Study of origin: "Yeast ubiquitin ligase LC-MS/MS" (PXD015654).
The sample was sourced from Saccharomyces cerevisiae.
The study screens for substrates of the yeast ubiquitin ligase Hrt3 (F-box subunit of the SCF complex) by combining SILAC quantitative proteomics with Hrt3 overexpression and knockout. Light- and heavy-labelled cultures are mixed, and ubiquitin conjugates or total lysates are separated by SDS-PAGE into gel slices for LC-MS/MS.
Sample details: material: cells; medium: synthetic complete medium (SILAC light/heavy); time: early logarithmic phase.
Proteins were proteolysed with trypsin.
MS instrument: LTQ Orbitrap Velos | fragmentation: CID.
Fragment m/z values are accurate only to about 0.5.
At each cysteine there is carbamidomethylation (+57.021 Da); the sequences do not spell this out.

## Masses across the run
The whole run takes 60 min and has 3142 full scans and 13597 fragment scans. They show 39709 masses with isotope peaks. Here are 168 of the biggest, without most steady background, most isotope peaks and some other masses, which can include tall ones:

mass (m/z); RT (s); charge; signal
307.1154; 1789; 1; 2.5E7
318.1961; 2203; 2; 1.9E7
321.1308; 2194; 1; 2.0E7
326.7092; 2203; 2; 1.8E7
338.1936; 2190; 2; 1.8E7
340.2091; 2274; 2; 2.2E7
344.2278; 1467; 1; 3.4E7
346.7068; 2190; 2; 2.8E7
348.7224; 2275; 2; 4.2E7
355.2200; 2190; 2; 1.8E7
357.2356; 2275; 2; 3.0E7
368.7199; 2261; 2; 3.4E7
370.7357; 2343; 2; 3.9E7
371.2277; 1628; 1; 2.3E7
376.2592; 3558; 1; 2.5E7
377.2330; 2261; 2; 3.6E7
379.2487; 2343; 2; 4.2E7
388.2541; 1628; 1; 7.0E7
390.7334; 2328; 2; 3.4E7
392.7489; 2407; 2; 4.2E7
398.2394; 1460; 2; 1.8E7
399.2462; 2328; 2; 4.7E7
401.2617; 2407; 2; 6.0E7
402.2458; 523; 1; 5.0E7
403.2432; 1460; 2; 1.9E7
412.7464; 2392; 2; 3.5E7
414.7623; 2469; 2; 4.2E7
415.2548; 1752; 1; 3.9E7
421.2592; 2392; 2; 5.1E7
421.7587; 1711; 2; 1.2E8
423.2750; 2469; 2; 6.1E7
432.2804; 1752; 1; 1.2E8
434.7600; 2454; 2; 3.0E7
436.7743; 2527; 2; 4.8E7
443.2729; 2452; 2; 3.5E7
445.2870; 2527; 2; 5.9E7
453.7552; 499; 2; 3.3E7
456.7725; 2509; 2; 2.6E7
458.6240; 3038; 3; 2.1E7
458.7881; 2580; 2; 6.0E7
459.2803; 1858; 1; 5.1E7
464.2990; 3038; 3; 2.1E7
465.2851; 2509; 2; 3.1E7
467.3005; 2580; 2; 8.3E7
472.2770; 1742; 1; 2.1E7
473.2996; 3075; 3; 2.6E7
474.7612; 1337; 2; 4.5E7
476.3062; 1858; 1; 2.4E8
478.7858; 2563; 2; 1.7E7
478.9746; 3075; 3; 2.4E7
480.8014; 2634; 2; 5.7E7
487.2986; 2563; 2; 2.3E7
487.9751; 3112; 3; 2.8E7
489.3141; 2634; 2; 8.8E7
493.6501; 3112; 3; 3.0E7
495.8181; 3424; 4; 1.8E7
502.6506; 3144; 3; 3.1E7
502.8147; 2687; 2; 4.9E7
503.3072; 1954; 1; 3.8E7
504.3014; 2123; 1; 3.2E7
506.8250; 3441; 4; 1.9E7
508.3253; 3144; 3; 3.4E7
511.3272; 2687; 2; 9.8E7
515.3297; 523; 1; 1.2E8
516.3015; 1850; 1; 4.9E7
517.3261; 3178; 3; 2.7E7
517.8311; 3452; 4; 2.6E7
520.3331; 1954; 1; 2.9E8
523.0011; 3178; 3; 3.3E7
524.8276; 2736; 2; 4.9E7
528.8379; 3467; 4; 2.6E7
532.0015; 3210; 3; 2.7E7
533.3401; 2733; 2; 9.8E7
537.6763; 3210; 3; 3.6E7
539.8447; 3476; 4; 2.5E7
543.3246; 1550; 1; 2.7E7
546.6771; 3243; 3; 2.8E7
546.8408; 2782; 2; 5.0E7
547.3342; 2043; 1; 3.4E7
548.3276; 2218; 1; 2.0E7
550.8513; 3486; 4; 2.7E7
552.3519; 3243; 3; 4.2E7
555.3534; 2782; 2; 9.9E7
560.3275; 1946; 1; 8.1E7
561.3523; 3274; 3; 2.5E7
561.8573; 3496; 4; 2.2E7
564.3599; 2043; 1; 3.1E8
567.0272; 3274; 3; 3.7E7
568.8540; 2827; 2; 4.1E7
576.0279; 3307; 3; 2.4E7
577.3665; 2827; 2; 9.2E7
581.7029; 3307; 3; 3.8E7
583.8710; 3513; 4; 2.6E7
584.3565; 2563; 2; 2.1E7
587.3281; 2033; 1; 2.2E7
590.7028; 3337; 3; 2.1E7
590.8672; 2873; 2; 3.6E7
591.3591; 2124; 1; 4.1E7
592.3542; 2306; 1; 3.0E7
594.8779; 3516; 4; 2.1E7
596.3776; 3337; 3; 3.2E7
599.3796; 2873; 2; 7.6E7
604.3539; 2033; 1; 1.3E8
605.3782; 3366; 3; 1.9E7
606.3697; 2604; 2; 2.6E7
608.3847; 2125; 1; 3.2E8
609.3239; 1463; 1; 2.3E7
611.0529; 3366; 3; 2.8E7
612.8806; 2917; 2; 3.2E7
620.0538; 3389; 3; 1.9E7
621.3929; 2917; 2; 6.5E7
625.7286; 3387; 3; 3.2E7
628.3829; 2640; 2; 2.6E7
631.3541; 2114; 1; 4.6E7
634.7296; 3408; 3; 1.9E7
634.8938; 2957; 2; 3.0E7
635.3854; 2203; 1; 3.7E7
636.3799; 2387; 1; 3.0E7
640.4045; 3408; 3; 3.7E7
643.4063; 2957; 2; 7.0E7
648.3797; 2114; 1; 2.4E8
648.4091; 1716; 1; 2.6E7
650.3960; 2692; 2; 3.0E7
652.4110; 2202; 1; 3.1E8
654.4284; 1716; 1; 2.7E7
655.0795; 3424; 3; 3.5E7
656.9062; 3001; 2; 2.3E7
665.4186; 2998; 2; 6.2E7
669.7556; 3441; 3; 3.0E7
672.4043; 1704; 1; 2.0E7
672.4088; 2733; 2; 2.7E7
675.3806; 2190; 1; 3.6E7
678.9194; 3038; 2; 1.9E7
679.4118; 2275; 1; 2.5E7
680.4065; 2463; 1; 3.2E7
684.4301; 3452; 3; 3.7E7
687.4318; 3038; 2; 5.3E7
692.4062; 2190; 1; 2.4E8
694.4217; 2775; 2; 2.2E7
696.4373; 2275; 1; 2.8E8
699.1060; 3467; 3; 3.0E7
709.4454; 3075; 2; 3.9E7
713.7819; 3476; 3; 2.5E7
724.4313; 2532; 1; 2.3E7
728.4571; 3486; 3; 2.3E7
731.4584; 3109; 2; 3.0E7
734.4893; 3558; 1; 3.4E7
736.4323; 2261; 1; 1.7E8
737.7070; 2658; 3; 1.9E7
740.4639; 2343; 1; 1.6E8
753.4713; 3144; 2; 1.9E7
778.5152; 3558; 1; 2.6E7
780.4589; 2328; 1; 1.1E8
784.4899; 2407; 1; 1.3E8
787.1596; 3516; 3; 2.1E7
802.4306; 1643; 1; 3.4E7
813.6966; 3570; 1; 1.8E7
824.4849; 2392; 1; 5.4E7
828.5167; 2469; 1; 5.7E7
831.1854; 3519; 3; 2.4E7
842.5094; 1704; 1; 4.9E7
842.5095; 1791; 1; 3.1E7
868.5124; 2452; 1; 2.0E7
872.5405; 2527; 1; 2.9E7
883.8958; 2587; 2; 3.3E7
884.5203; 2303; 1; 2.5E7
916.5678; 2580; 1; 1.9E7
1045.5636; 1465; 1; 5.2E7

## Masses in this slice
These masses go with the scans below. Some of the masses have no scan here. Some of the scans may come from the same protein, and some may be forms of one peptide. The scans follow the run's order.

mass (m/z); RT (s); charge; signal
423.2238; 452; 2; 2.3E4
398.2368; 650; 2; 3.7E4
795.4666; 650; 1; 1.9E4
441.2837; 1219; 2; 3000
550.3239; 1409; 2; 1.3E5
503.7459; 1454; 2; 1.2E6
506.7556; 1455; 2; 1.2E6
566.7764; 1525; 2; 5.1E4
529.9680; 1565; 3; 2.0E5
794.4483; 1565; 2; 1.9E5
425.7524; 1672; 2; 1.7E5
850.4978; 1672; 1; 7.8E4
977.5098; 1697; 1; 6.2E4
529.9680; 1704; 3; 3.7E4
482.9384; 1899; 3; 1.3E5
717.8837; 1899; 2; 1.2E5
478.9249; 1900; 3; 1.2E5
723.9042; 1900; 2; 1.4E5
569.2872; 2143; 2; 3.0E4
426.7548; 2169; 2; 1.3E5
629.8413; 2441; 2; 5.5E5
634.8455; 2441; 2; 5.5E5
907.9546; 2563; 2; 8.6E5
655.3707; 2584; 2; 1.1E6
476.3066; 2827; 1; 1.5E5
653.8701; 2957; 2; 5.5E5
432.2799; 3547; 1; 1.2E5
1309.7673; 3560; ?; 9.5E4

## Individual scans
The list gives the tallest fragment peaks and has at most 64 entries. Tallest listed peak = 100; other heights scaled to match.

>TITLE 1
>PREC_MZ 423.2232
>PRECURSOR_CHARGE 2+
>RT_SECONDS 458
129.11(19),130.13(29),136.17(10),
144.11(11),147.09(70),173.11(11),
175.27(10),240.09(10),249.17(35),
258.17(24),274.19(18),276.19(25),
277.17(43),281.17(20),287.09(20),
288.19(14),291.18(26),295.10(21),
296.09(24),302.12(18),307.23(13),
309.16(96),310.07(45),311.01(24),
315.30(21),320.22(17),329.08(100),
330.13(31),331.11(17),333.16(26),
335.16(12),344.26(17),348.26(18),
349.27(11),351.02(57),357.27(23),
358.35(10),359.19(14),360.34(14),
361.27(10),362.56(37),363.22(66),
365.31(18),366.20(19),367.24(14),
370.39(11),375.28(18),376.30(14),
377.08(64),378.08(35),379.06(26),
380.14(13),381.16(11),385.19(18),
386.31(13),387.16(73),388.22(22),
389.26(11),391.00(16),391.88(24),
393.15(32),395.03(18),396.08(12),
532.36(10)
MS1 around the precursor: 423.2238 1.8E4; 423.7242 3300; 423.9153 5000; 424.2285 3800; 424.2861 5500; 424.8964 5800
Call: EIAQQEK
Posterior probability: 90%
Other candidates: none close
Source protein: RNA polymerase-associated protein RTF1 (RTF1, P53064)
Explained peaks: y1-H2O = 129.11, y1 = 147.09, y2 = 276.19, b3-H2O = 296.09, y4 = 532.36

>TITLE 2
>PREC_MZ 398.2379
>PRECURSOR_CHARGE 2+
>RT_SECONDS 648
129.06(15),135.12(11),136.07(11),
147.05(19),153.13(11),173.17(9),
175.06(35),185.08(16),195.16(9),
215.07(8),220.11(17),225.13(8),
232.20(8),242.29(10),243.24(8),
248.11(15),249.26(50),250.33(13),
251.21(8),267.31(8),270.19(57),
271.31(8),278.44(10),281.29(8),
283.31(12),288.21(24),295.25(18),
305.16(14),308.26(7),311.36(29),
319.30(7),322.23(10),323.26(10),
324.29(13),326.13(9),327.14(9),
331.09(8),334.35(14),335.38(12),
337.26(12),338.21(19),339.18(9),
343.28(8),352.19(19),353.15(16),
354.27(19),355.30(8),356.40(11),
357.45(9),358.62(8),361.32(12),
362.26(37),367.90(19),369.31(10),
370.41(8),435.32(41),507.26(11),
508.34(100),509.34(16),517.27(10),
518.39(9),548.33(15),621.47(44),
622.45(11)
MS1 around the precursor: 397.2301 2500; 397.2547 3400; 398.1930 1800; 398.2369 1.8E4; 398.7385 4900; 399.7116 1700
Call: SSIINQK(+6)
Posterior probability: 95%
Other candidates: none close
Source protein: Mitochondrial metal transporter 1 (MMT1, Q03218)
Explained peaks: y1-H2O = 135.12, a2 = 147.05, y1 = 153.13, b2 = 175.06, b3-H2O = 270.19, y2 = 281.29, b3 = 288.21, y4 = 508.34, y4 13C = 509.34, y5 = 621.47, y5 13C = 622.45

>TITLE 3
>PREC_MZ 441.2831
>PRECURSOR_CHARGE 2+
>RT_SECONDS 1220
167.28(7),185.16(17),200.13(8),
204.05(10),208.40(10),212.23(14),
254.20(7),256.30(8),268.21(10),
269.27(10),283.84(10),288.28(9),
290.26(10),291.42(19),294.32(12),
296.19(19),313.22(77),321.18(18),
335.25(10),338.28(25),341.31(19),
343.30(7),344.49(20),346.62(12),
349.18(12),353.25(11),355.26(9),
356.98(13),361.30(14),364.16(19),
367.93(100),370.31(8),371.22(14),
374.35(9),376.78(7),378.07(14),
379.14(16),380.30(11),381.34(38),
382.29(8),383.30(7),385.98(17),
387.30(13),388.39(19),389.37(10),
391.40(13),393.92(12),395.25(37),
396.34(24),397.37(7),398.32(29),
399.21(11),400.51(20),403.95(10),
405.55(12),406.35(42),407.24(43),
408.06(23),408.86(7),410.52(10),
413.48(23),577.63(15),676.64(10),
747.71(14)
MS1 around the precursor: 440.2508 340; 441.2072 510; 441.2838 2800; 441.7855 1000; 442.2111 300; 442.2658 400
Call: K(+6)AVTVHSK(+6)
Posterior probability: 90%
Other candidates: none close
Source protein: Large ribosomal subunit protein eL19A (RPL19A, P0CX82)
Explained peaks: b3-NH3 = 288.28, y7 2+ = 374.35, b4 = 406.35

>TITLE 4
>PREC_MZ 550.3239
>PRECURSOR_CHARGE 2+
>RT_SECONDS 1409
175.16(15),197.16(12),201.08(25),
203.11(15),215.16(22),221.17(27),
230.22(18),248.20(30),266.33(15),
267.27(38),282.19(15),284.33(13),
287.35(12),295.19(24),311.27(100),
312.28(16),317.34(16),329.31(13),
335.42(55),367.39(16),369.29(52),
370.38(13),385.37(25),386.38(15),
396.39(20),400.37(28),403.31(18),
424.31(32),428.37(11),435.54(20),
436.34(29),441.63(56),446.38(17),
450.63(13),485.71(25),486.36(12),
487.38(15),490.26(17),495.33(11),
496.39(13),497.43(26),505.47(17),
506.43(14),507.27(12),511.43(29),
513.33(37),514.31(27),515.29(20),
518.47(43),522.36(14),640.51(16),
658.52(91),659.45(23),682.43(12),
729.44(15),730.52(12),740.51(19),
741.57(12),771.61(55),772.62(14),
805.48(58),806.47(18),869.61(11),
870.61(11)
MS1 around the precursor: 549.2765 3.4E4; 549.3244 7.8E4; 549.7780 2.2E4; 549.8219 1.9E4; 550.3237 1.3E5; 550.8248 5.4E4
Call: EAQIEELK(+6)K(+6)
Posterior probability: 99%
Other candidates: none close
Source protein: PAB1-binding protein 1 (PBP1, P53297)
Explained peaks: b2 = 201.08, y2 = 287.35, b3-H2O = 311.27, b3 = 329.31, y3 = 400.37, b4-H2O = 424.31, y5 = 658.52, y5 13C = 659.45, b6-H2O = 682.43, y6 = 771.61, y6 13C = 772.62

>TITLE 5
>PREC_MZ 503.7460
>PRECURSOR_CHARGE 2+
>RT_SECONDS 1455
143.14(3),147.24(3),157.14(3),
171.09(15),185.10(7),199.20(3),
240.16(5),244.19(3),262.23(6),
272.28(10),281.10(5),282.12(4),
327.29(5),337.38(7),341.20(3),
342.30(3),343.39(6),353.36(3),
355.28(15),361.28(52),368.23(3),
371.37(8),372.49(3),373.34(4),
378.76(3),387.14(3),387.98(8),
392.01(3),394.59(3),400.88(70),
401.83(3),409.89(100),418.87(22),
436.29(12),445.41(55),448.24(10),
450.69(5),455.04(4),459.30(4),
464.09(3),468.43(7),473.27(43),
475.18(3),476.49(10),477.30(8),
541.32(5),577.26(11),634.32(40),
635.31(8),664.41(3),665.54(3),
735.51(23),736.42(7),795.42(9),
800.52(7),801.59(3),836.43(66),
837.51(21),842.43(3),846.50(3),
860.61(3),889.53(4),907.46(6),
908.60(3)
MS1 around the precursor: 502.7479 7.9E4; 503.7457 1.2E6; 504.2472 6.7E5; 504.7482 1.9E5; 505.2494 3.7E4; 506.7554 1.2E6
Call: VATTGEWDK
Posterior probability: 99%
Other candidates: none close
Source protein: Pyruvate decarboxylase isozyme 1 (PDC1, P06169)
Explained peaks: a2 = 143.14, y1 = 147.24, b2 = 171.09, y2 = 262.23, b3 = 272.28, b4-H2O = 355.28, y6 2+ = 368.23, b4 = 373.34, y7-H2O 2+ = 409.89, y7 2+ = 418.87, y8-H2O 2+ = 445.41, y3 = 448.24, b6-H2O = 541.32, y4 = 577.26, y5 = 634.32, y5 13C = 635.31, y6 = 735.51, y6 13C = 736.42, y7 = 836.43, y7 13C = 837.51, b8-H2O = 842.43, y8-H2O = 889.53, y8 = 907.46, y8 13C = 908.60

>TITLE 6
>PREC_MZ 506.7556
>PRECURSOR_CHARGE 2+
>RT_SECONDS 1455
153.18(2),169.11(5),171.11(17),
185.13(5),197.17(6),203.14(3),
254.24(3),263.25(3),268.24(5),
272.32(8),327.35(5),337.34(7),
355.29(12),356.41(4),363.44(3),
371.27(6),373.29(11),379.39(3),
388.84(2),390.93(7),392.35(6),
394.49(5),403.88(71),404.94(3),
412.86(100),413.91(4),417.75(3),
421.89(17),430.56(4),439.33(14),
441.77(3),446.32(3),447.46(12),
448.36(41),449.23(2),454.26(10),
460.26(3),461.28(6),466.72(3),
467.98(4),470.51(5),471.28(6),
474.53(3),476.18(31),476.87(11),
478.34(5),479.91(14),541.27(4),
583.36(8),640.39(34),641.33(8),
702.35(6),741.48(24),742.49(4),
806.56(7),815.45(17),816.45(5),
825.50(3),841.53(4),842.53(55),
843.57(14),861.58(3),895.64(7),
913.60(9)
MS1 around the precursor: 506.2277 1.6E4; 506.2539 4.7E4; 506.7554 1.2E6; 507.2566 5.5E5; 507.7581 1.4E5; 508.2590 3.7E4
Compared with scan 5, this peptide measures about 6.02 Da heavier. The peaks in common include that scan's b2, b3 and b4. Moved by the same mass: scan 5's y2 to 268.24, y3 to 454.26, y4 to 583.36, y5 to 640.39, y6 to 741.48.
Call: VATTGEWDK(+6)
Posterior probability: 99%
Other candidates: none close
Source protein: Pyruvate decarboxylase isozyme 1 (PDC1, P06169)
Explained peaks: b2 = 171.11, b3-H2O = 254.24, y2 = 268.24, b3 = 272.32, b4-H2O = 355.29, b4-H2O 13C = 356.41, b4 = 373.29, y7-H2O 2+ = 412.86, y7 2+ = 421.89, y8-H2O 2+ = 448.36, y3 = 454.26, b6-H2O = 541.27, y4 = 583.36, y5 = 640.39, y5 13C = 641.33, y6 = 741.48, y6 13C = 742.49, y7-NH3 = 825.50, y7 = 842.53, y7 13C = 843.57, y8-H2O = 895.64, y8 = 913.60

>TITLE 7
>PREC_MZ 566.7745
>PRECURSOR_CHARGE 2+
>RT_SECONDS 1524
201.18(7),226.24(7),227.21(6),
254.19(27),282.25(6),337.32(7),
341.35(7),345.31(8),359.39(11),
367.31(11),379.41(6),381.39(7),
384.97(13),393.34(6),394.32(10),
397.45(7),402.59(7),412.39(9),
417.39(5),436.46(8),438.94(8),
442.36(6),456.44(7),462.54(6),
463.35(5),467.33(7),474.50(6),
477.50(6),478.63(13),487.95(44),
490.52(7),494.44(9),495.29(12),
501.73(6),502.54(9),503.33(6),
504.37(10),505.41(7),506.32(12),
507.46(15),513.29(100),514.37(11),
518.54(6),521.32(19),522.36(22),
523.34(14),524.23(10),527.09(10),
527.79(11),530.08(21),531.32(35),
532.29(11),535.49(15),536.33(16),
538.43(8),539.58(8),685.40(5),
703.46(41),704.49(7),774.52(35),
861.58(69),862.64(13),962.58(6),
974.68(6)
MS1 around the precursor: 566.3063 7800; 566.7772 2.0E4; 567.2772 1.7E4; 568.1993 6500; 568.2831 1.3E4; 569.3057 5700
Call: GTISAEEYEK(+6)
Posterior probability: 99%
Other candidates: none close
Source protein: 5-methyltetrahydropteroyltriglutamate--homocysteine methyltransferase (MET6, P05694)
Explained peaks: b3-H2O = 254.19, y2 = 282.25, b4-H2O = 341.35, b4 = 359.39, b5-H2O = 412.39, y8 2+ = 487.95, y9 2+ = 538.43, y5-H2O = 685.40, y5 = 703.46, y5 13C = 704.49, y6 = 774.52, y7 = 861.58, y7 13C = 862.64, b9-H2O = 962.58, y8 = 974.68

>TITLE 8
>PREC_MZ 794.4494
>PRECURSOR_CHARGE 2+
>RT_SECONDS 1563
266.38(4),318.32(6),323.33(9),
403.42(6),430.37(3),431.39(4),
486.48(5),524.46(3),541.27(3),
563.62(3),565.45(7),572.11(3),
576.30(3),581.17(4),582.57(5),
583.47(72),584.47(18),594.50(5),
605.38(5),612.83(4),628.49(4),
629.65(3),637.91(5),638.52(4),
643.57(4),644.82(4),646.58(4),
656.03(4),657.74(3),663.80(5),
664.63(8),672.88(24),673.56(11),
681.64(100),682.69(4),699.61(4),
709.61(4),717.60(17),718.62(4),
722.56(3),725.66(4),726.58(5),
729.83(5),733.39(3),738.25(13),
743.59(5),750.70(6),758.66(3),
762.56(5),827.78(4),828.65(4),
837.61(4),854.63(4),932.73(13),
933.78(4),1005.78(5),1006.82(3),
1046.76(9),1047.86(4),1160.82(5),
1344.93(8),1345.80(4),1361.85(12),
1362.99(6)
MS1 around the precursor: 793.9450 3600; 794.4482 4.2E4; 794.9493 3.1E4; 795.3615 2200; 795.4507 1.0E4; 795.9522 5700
Call: LISNNNSQK(+6)PYGLK(+6)
Posterior probability: 99%
Other candidates: none close
Source protein: Mitochondrial metal transporter 1 (MMT1, Q03218)
Explained peaks: y2 = 266.38, y3 = 323.33, y4 = 486.48, b5-H2O = 524.46, y5-H2O = 565.45, y5 = 583.47, y5 13C = 584.47, a6 = 628.49, y12 2+ = 681.64, y6-H2O = 699.61, y6 = 717.60, y6 13C = 718.62, y13 2+ = 738.25, b7 = 743.59, b8-NH3 = 854.63, y8 = 932.73, y8 13C = 933.78, b9 = 1005.78, b9 13C = 1006.82, y9 = 1046.76, y9 13C = 1047.86, y10 = 1160.82, y12-NH3 = 1344.93, y12-NH3 13C = 1345.80, y12 = 1361.85, y12 13C = 1362.99

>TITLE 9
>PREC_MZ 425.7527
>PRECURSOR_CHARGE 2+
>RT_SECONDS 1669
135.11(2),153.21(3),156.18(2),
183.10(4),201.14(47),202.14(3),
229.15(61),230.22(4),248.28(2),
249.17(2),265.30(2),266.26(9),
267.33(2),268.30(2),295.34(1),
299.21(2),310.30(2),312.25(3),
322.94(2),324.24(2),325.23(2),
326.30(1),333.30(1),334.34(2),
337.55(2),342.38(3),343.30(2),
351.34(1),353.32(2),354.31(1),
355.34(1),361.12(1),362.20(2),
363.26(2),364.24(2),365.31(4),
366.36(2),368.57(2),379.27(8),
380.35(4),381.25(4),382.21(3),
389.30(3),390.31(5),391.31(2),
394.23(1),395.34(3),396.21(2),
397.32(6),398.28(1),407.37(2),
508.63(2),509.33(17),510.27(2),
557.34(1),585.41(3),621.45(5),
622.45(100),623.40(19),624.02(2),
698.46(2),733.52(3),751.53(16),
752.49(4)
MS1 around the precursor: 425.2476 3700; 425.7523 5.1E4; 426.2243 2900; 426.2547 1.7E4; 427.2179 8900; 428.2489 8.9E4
Call: VEINELK(+6)
Posterior probability: 99%
Other candidates: none close
Source protein: Mitochondrial metal transporter 1 (MMT1, Q03218)
Explained peaks: y1 = 153.21, a2 = 201.14, b2 = 229.15, y2-NH3 = 249.17, y2 = 266.26, b3-H2O = 324.24, b3 = 342.38, y3 = 395.34, y4 = 509.33, y4 13C = 510.27, b5 = 585.41, y5 = 622.45, y5 13C = 623.40, y6-H2O = 733.52, y6 = 751.53, y6 13C = 752.49

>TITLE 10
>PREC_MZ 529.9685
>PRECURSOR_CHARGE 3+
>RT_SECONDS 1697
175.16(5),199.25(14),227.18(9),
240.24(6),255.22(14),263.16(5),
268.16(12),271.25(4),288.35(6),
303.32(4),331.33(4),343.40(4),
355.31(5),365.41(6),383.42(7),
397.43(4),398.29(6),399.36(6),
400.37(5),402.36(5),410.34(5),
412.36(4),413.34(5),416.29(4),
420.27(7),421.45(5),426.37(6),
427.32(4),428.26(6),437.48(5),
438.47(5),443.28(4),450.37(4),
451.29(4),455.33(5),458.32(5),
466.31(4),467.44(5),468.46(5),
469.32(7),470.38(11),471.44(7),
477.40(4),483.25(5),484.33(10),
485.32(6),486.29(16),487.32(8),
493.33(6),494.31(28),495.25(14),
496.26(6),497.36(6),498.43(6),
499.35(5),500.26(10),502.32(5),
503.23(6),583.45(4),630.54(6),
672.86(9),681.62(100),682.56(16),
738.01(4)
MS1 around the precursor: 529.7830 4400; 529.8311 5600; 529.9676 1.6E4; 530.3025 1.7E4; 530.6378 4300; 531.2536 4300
Call: LISNNNSQK(+6)PYGLK(+6)
Posterior probability: 35%
Other candidates: something unlisted (prob. 65%)
Source protein: Mitochondrial metal transporter 1 (MMT1, Q03218), if the peptide is right
Explained peaks: a2 = 199.25, b2 = 227.18, b4 = 428.26, y4 = 486.29, b9-H2O 2+ = 494.31, y5 = 583.45, y12 2+ = 681.62

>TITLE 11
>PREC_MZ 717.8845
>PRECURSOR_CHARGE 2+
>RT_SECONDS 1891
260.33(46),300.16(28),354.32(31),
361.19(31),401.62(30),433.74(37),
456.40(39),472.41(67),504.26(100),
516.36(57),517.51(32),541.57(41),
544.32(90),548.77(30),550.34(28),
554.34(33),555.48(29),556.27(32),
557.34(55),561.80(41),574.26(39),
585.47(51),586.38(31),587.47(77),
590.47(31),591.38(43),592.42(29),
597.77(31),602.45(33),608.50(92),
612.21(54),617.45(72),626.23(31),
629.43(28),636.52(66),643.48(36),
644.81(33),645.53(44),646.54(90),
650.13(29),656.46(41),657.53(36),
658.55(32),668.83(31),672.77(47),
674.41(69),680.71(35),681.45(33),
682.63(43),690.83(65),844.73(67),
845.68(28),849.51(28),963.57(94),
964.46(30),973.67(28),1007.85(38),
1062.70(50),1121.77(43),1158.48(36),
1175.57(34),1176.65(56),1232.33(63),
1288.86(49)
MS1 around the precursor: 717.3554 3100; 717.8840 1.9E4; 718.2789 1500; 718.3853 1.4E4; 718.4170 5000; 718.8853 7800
Call: GQQNYKEDVLIK
Posterior probability: 99%
Other candidates: none close
Source protein: Mitochondrial metal transporter 1 (MMT1, Q03218)
Explained peaks: y2 = 260.33, y4 = 472.41, y5 = 587.47, b5 = 591.38, y7 = 844.73, y7 13C = 845.68, b8 = 963.57, b8 13C = 964.46, y8 = 1007.85, b9 = 1062.70, y9 = 1121.77, b10 = 1175.57, b11 = 1288.86

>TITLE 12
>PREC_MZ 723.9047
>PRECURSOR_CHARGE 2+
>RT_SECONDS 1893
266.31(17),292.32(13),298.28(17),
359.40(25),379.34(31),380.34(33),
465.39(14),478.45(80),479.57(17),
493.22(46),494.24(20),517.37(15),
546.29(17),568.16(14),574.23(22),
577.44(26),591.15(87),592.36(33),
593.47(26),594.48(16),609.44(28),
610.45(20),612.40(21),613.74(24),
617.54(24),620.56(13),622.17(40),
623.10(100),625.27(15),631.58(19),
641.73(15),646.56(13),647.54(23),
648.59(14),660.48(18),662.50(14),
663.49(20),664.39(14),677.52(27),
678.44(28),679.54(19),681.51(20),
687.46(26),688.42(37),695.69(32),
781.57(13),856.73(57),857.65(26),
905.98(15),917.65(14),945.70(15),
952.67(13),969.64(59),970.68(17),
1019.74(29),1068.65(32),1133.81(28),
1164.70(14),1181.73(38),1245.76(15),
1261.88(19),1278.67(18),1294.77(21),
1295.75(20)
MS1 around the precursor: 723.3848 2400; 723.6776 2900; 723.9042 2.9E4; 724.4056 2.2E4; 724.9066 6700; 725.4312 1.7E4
Against scan 11, the neutral mass is about 12.04 Da heavier. Shifted by that mass: that scan's y7 to 856.73, y8 to 1019.74, y9 to 1133.81.
Call: GQQNYK(+6)EDVLIK(+6)
Posterior probability: 99%
Other candidates: none close
Source protein: Mitochondrial metal transporter 1 (MMT1, Q03218)
Explained peaks: y2 = 266.31, y3 = 379.34, y4 = 478.45, y4 13C = 479.57, y5 = 593.47, y10 2+ = 631.58, y11 2+ = 695.69, y7 = 856.73, y7 13C = 857.65, b8 = 969.64, b8 13C = 970.68, y8 = 1019.74, b9 = 1068.65, y9 = 1133.81, b10-NH3 = 1164.70, b10 = 1181.73, y10 = 1261.88, b11 = 1294.77, b11 13C = 1295.75

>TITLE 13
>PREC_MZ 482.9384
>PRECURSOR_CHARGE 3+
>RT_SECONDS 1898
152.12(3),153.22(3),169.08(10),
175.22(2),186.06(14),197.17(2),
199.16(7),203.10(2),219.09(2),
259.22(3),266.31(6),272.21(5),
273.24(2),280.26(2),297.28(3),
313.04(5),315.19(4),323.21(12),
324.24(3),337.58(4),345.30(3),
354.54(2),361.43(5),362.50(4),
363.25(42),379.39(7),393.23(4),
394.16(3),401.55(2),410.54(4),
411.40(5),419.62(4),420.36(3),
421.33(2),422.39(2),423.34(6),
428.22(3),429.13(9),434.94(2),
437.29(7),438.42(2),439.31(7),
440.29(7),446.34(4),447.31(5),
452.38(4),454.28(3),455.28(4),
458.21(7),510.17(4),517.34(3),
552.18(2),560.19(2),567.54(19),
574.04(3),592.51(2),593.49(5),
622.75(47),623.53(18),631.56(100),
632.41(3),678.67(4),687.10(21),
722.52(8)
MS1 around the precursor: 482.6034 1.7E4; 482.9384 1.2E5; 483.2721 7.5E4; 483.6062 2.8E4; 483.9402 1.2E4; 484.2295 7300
The same neutral mass as scan 12, in a different charge state and at about the same time. Shared peaks include that scan's y2, y3, y5 and y10 2+.
Call: GQQNYK(+6)EDVLIK(+6)
Posterior probability: 99%
Other candidates: none close
Source protein: Mitochondrial metal transporter 1 (MMT1, Q03218)
Explained peaks: b2-NH3 = 169.08, b2 = 186.06, y2 = 266.31, b6 2+ = 363.25, y3 = 379.39, b4 = 428.22, y7 2+ = 429.13, y9 2+ = 567.54, y5 = 593.49, y10 2+ = 631.56, y6 = 722.52

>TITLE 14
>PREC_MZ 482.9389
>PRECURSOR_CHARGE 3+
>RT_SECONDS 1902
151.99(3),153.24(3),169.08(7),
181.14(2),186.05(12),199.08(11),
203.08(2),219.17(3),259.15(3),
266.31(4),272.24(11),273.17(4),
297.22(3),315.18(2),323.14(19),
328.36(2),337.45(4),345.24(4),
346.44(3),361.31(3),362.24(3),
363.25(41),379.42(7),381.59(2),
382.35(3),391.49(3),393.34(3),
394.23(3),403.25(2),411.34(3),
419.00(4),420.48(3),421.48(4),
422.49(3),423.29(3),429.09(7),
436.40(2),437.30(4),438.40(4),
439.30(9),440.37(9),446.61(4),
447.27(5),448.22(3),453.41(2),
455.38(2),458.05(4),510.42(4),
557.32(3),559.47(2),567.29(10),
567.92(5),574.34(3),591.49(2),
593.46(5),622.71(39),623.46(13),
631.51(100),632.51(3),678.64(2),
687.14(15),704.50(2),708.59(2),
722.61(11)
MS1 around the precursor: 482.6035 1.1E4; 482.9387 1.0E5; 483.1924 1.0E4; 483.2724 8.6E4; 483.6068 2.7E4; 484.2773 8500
The same neutral mass as scan 12, in a different charge state and at about the same time. The peaks in common include scan 12's y2, y3, y5 and y10 2+.
Call: GQQNYK(+6)EDVLIK(+6)
Posterior probability: 99%
Other candidates: none close
Source protein: Mitochondrial metal transporter 1 (MMT1, Q03218)
Explained peaks: y1 = 153.24, b2 = 186.05, y2 = 266.31, b6 2+ = 363.25, y3 = 379.42, y8 2+ = 510.42, y9 2+ = 567.29, b5-NH3 = 574.34, y5 = 593.46, y10-H2O 2+ = 622.71, y10 2+ = 631.51, y6 = 722.61

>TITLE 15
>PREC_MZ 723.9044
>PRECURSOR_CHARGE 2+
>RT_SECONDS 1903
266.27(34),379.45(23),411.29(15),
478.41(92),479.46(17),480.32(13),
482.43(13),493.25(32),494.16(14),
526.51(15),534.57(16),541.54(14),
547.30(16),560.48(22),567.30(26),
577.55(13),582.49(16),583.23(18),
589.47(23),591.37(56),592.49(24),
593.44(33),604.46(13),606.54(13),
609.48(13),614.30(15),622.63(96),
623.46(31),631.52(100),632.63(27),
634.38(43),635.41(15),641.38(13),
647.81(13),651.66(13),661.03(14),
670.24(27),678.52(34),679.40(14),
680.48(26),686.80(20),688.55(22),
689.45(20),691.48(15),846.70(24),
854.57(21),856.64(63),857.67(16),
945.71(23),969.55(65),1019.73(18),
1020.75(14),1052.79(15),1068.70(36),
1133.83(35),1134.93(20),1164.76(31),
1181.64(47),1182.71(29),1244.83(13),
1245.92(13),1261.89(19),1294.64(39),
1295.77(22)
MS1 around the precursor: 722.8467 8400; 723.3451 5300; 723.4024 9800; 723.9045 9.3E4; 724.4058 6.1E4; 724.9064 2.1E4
The same precursor as scan 12 and at about the same time. The peaks in common include that scan's y3, y4, y5, y7, y8, y9, y10 and y10 2+.
Call: GQQNYK(+6)EDVLIK(+6)
Posterior probability: 99%
Other candidates: none close
Source protein: Mitochondrial metal transporter 1 (MMT1, Q03218)
Explained peaks: y2 = 266.27, y3 = 379.45, b4-NH3 = 411.29, y4 = 478.41, y4 13C = 479.46, b5 = 591.37, b5 13C = 592.49, y5 = 593.44, y10 2+ = 631.52, b7 = 854.57, y7 = 856.64, y7 13C = 857.67, b8 = 969.55, y8 = 1019.73, y8 13C = 1020.75, b9 = 1068.70, y9 = 1133.83, y9 13C = 1134.93, b10 = 1181.64, b10 13C = 1182.71, y10 = 1261.89, b11 = 1294.64, b11 13C = 1295.77

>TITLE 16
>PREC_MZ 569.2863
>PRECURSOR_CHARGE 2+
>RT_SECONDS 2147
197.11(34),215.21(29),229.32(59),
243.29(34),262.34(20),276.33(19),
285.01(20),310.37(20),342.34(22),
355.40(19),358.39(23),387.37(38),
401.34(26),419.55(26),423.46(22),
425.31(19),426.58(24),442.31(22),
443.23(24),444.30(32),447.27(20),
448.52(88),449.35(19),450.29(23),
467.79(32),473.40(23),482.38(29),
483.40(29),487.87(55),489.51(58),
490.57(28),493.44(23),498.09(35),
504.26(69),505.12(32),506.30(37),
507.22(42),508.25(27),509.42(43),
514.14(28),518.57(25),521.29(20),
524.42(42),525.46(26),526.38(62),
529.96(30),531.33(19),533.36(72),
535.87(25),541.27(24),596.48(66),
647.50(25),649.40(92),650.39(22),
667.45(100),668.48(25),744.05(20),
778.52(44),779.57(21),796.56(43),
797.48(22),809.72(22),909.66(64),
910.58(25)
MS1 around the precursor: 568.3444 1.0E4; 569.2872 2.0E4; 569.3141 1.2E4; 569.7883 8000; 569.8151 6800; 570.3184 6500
Call: LDIEYVEEK
Posterior probability: 98%
Other candidates: none close
Source protein: Mitochondrial metal transporter 1 (MMT1, Q03218)
Explained peaks: b2 = 229.32, y2 = 276.33, b3 = 342.34, y4 = 504.26, y5 = 667.45, y5 13C = 668.48, y6 = 796.56, y6 13C = 797.48, y7 = 909.66, y7 13C = 910.58

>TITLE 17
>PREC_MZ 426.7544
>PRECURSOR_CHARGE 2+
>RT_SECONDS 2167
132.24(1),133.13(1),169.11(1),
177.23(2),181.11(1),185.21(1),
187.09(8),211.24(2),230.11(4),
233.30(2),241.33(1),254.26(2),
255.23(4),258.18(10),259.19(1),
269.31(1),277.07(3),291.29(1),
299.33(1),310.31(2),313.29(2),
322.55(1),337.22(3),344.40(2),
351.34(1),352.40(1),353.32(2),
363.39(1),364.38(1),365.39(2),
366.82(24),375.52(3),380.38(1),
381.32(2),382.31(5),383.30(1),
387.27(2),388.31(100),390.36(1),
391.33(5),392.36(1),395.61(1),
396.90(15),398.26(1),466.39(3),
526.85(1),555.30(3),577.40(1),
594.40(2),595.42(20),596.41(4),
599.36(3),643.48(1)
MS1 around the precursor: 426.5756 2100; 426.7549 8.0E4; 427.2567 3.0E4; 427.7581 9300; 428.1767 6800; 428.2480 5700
Call: AWEVLTK(+6)
Posterior probability: 90%
Other candidates: none close
Source protein: Damage-control phosphatase YMR027W (YMR027W, Q04371)
Explained peaks: a2 = 230.11, b2 = 258.18, y6-H2O 2+ = 382.31, y6 2+ = 391.33, y4 = 466.39, y5 = 595.42, y5 13C = 596.41, b5 = 599.36

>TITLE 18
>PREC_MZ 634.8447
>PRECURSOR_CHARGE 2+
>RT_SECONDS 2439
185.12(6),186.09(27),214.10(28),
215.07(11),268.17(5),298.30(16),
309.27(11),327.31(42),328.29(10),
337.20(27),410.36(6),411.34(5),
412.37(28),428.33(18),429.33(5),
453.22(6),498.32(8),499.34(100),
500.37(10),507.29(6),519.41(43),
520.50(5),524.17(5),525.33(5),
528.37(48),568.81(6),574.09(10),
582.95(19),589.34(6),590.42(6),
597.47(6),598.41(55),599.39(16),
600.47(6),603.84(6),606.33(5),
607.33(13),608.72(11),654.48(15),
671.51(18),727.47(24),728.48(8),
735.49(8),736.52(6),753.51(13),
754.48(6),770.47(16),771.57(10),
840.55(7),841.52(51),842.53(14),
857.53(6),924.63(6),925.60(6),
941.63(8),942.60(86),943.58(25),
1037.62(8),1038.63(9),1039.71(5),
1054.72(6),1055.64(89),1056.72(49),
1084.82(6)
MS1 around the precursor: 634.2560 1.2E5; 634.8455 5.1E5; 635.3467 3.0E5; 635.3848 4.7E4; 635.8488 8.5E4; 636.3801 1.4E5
Call: NVLTNEVSNLR(+10)
Posterior probability: 99%
Other candidates: none close
Source protein: Mitochondrial metal transporter 1 (MMT1, Q03218)
Explained peaks: y1 = 185.12, a2 = 186.09, b2 = 214.10, y2 = 298.30, b3-H2O = 309.27, b3 = 327.31, b4-H2O = 410.36, y3 = 412.37, b4 = 428.33, b4 13C = 429.33, y4 = 499.34, y4 13C = 500.37, y9-H2O 2+ = 519.41, y9 2+ = 528.37, y5 = 598.41, y5 13C = 599.39, b6 = 671.51, y6 = 727.47, y6 13C = 728.48, b7-NH3 = 753.51, b7-NH3 13C = 754.48, b7 = 770.47, b7 13C = 771.57, b8-NH3 = 840.55, y7 = 841.52, y7 13C = 842.53, b8 = 857.53, y8-H2O = 924.63, y8 = 942.60, y8 13C = 943.58, y9-H2O = 1037.62, y9-NH3 = 1038.63, y9-NH3 13C = 1039.71, y9 = 1055.64, y9 13C = 1056.72

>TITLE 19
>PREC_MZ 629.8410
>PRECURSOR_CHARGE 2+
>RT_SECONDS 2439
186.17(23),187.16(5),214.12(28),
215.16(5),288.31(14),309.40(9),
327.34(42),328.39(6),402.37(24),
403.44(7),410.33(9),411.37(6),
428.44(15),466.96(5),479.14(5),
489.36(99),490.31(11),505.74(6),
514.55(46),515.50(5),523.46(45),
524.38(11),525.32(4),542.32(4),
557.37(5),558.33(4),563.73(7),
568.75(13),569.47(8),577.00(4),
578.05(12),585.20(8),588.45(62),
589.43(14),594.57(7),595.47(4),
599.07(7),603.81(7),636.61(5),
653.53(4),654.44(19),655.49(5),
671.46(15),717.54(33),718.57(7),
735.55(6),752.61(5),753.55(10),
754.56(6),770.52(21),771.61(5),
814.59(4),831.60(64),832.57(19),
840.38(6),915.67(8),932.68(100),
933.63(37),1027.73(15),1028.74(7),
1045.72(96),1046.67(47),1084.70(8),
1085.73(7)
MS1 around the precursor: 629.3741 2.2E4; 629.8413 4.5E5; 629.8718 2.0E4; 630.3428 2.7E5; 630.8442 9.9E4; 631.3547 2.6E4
Against scan 18, the neutral mass is about 10.01 Da lighter. Shared peaks include scan 18's b2, b3, b4, b6 and b7. Shifted by that mass: scan 18's y2 to 288.31, y3 to 402.37, y4 to 489.36, y5 to 588.45, y6 to 717.54.
Call: NVLTNEVSNLR
Posterior probability: 99%
Other candidates: none close
Source protein: Mitochondrial metal transporter 1 (MMT1, Q03218)
Explained peaks: a2 = 186.17, b2 = 214.12, y2 = 288.31, b3-H2O = 309.40, b3 = 327.34, y3 = 402.37, y3 13C = 403.44, b4-H2O = 410.33, b4 = 428.44, y8 2+ = 466.96, y4 = 489.36, y4 13C = 490.31, y9 2+ = 523.46, b5 = 542.32, y5 = 588.45, y5 13C = 589.43, b6-H2O = 653.53, b6-NH3 = 654.44, b6-NH3 13C = 655.49, b6 = 671.46, y6 = 717.54, y6 13C = 718.57, b7-H2O = 752.61, b7-NH3 = 753.55, b7-NH3 13C = 754.56, b7 = 770.52, b7 13C = 771.61, y7-NH3 = 814.59, y7 = 831.60, y7 13C = 832.57, y8 = 932.68, y8 13C = 933.63, y9-H2O = 1027.73, y9 = 1045.72, y9 13C = 1046.67, b10 = 1084.70, b10 13C = 1085.73

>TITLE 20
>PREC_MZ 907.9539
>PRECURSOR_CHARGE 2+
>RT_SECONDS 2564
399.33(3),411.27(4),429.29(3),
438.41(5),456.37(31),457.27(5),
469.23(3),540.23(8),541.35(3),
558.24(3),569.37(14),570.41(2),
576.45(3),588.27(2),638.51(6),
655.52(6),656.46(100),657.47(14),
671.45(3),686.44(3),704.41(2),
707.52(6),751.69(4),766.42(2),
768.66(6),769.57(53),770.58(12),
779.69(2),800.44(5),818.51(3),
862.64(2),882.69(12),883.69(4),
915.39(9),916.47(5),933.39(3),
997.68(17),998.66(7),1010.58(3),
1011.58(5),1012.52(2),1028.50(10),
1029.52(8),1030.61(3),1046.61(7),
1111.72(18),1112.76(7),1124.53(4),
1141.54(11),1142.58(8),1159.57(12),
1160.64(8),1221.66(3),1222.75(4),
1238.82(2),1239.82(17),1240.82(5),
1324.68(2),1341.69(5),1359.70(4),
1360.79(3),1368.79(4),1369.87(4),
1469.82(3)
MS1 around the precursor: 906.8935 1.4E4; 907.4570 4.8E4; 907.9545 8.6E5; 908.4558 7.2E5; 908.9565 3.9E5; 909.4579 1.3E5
Call: ESETEQNDIISLGTIR(+10)
Posterior probability: 99%
Other candidates: none close
Source protein: Mitochondrial metal transporter 1 (MMT1, Q03218)
Explained peaks: y3 = 399.33, b4-H2O = 429.29, y4-H2O = 438.41, y4 = 456.37, y4 13C = 457.27, b5-H2O = 558.24, y5 = 569.37, y5 13C = 570.41, y6-H2O = 638.51, y6 = 656.46, y6 13C = 657.47, b6-H2O = 686.44, b6 = 704.41, y7 = 769.57, y7 13C = 770.58, b7-H2O = 800.44, b7 = 818.51, y8 = 882.69, y8 13C = 883.69, b8-H2O = 915.39, b8 = 933.39, y9 = 997.68, y9 13C = 998.66, b9-H2O = 1028.50, b9 = 1046.61, y10 = 1111.72, y10 13C = 1112.76, b10-H2O = 1141.54, b10 = 1159.57, b10 13C = 1160.64, y11-NH3 = 1222.75, y11 = 1239.82, y11 13C = 1240.82, b12-H2O = 1341.69, b12 = 1359.70, b12 13C = 1360.79, y12 = 1368.79, y12 13C = 1369.87, y13 = 1469.82

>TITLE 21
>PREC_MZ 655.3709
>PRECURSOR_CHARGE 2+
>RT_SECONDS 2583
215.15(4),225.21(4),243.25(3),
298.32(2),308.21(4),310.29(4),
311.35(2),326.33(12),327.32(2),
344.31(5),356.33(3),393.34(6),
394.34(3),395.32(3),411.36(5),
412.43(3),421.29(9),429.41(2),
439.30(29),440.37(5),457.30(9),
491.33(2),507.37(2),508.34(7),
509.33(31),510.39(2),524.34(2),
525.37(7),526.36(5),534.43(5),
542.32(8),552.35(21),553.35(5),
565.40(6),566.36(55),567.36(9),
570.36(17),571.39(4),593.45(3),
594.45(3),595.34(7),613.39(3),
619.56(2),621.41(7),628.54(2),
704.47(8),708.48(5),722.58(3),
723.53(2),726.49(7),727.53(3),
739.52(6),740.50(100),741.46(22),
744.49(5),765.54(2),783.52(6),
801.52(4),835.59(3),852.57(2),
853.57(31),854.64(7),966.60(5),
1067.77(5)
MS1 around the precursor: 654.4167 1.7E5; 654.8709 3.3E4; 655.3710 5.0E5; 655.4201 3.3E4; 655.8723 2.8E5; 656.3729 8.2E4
Call: ELTLLSSGPNLR(+10)
Posterior probability: 99%
Other candidates: none close
Source protein: Mitochondrial metal transporter 1 (MMT1, Q03218)
Explained peaks: a2 = 215.15, b2-H2O = 225.21, b2 = 243.25, y2 = 298.32, b3-H2O = 326.33, b3 = 344.31, b4-H2O = 439.30, b4-H2O 13C = 440.37, b4 = 457.30, y4-H2O = 491.33, y4 = 509.33, y4 13C = 510.39, a5 = 542.32, b5-H2O = 552.35, b5-H2O 13C = 553.35, y5 = 566.36, y5 13C = 567.36, b5 = 570.36, b5 13C = 571.39, b7-H2O = 726.49, b7-H2O 13C = 727.53, y7 = 740.50, y7 13C = 741.46, b7 = 744.49, b8-H2O = 783.52, b8 = 801.52, y8-H2O = 835.59, y8 = 853.57, y8 13C = 854.64, y9 = 966.60

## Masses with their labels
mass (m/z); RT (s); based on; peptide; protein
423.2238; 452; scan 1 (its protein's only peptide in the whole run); EIAQQEK; RTF1 (rests on one peptide)
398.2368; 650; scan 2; SSIINQK(+6); MMT1
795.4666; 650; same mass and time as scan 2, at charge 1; SSIINQK(+6); MMT1
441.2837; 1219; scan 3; K(+6)AVTVHSK(+6); RPL19A
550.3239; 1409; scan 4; EAQIEELK(+6)K(+6); PBP1
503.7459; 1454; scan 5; VATTGEWDK; PDC1
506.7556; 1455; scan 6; VATTGEWDK(+6); PDC1
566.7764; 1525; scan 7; GTISAEEYEK(+6); MET6
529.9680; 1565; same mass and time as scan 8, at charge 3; LISNNNSQK(+6)PYGLK(+6); MMT1
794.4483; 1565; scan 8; LISNNNSQK(+6)PYGLK(+6); MMT1
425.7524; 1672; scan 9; VEINELK(+6); MMT1
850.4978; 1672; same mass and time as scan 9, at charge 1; VEINELK(+6); MMT1
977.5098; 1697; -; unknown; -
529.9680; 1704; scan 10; LISNNNSQK(+6)PYGLK(+6) (only a guess); MMT1, if the peptide is right
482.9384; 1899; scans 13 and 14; GQQNYK(+6)EDVLIK(+6); MMT1
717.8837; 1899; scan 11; GQQNYKEDVLIK; MMT1
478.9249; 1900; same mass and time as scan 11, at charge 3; GQQNYKEDVLIK; MMT1
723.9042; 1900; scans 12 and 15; GQQNYK(+6)EDVLIK(+6); MMT1
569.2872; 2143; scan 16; LDIEYVEEK; MMT1
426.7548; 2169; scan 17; AWEVLTK(+6); YMR027W
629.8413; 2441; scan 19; NVLTNEVSNLR; MMT1
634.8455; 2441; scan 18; NVLTNEVSNLR(+10); MMT1
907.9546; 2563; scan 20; ESETEQNDIISLGTIR(+10); MMT1
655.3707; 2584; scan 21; ELTLLSSGPNLR(+10); MMT1
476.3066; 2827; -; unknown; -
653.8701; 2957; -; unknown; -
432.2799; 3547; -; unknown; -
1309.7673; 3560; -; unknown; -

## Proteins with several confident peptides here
- Scans 2, 8, 9, 11, 12, 13, 14, 15, 16, 18, 19, 20 and 21: 8 peptides of Mitochondrial metal transporter 1 (MMT1, Q03218). These scans cover residues 40-46, 53-59, 95-110, 406-431, 461-471, 473-481 and 491-502 of its 510 residues. Scan 10 may belong here too.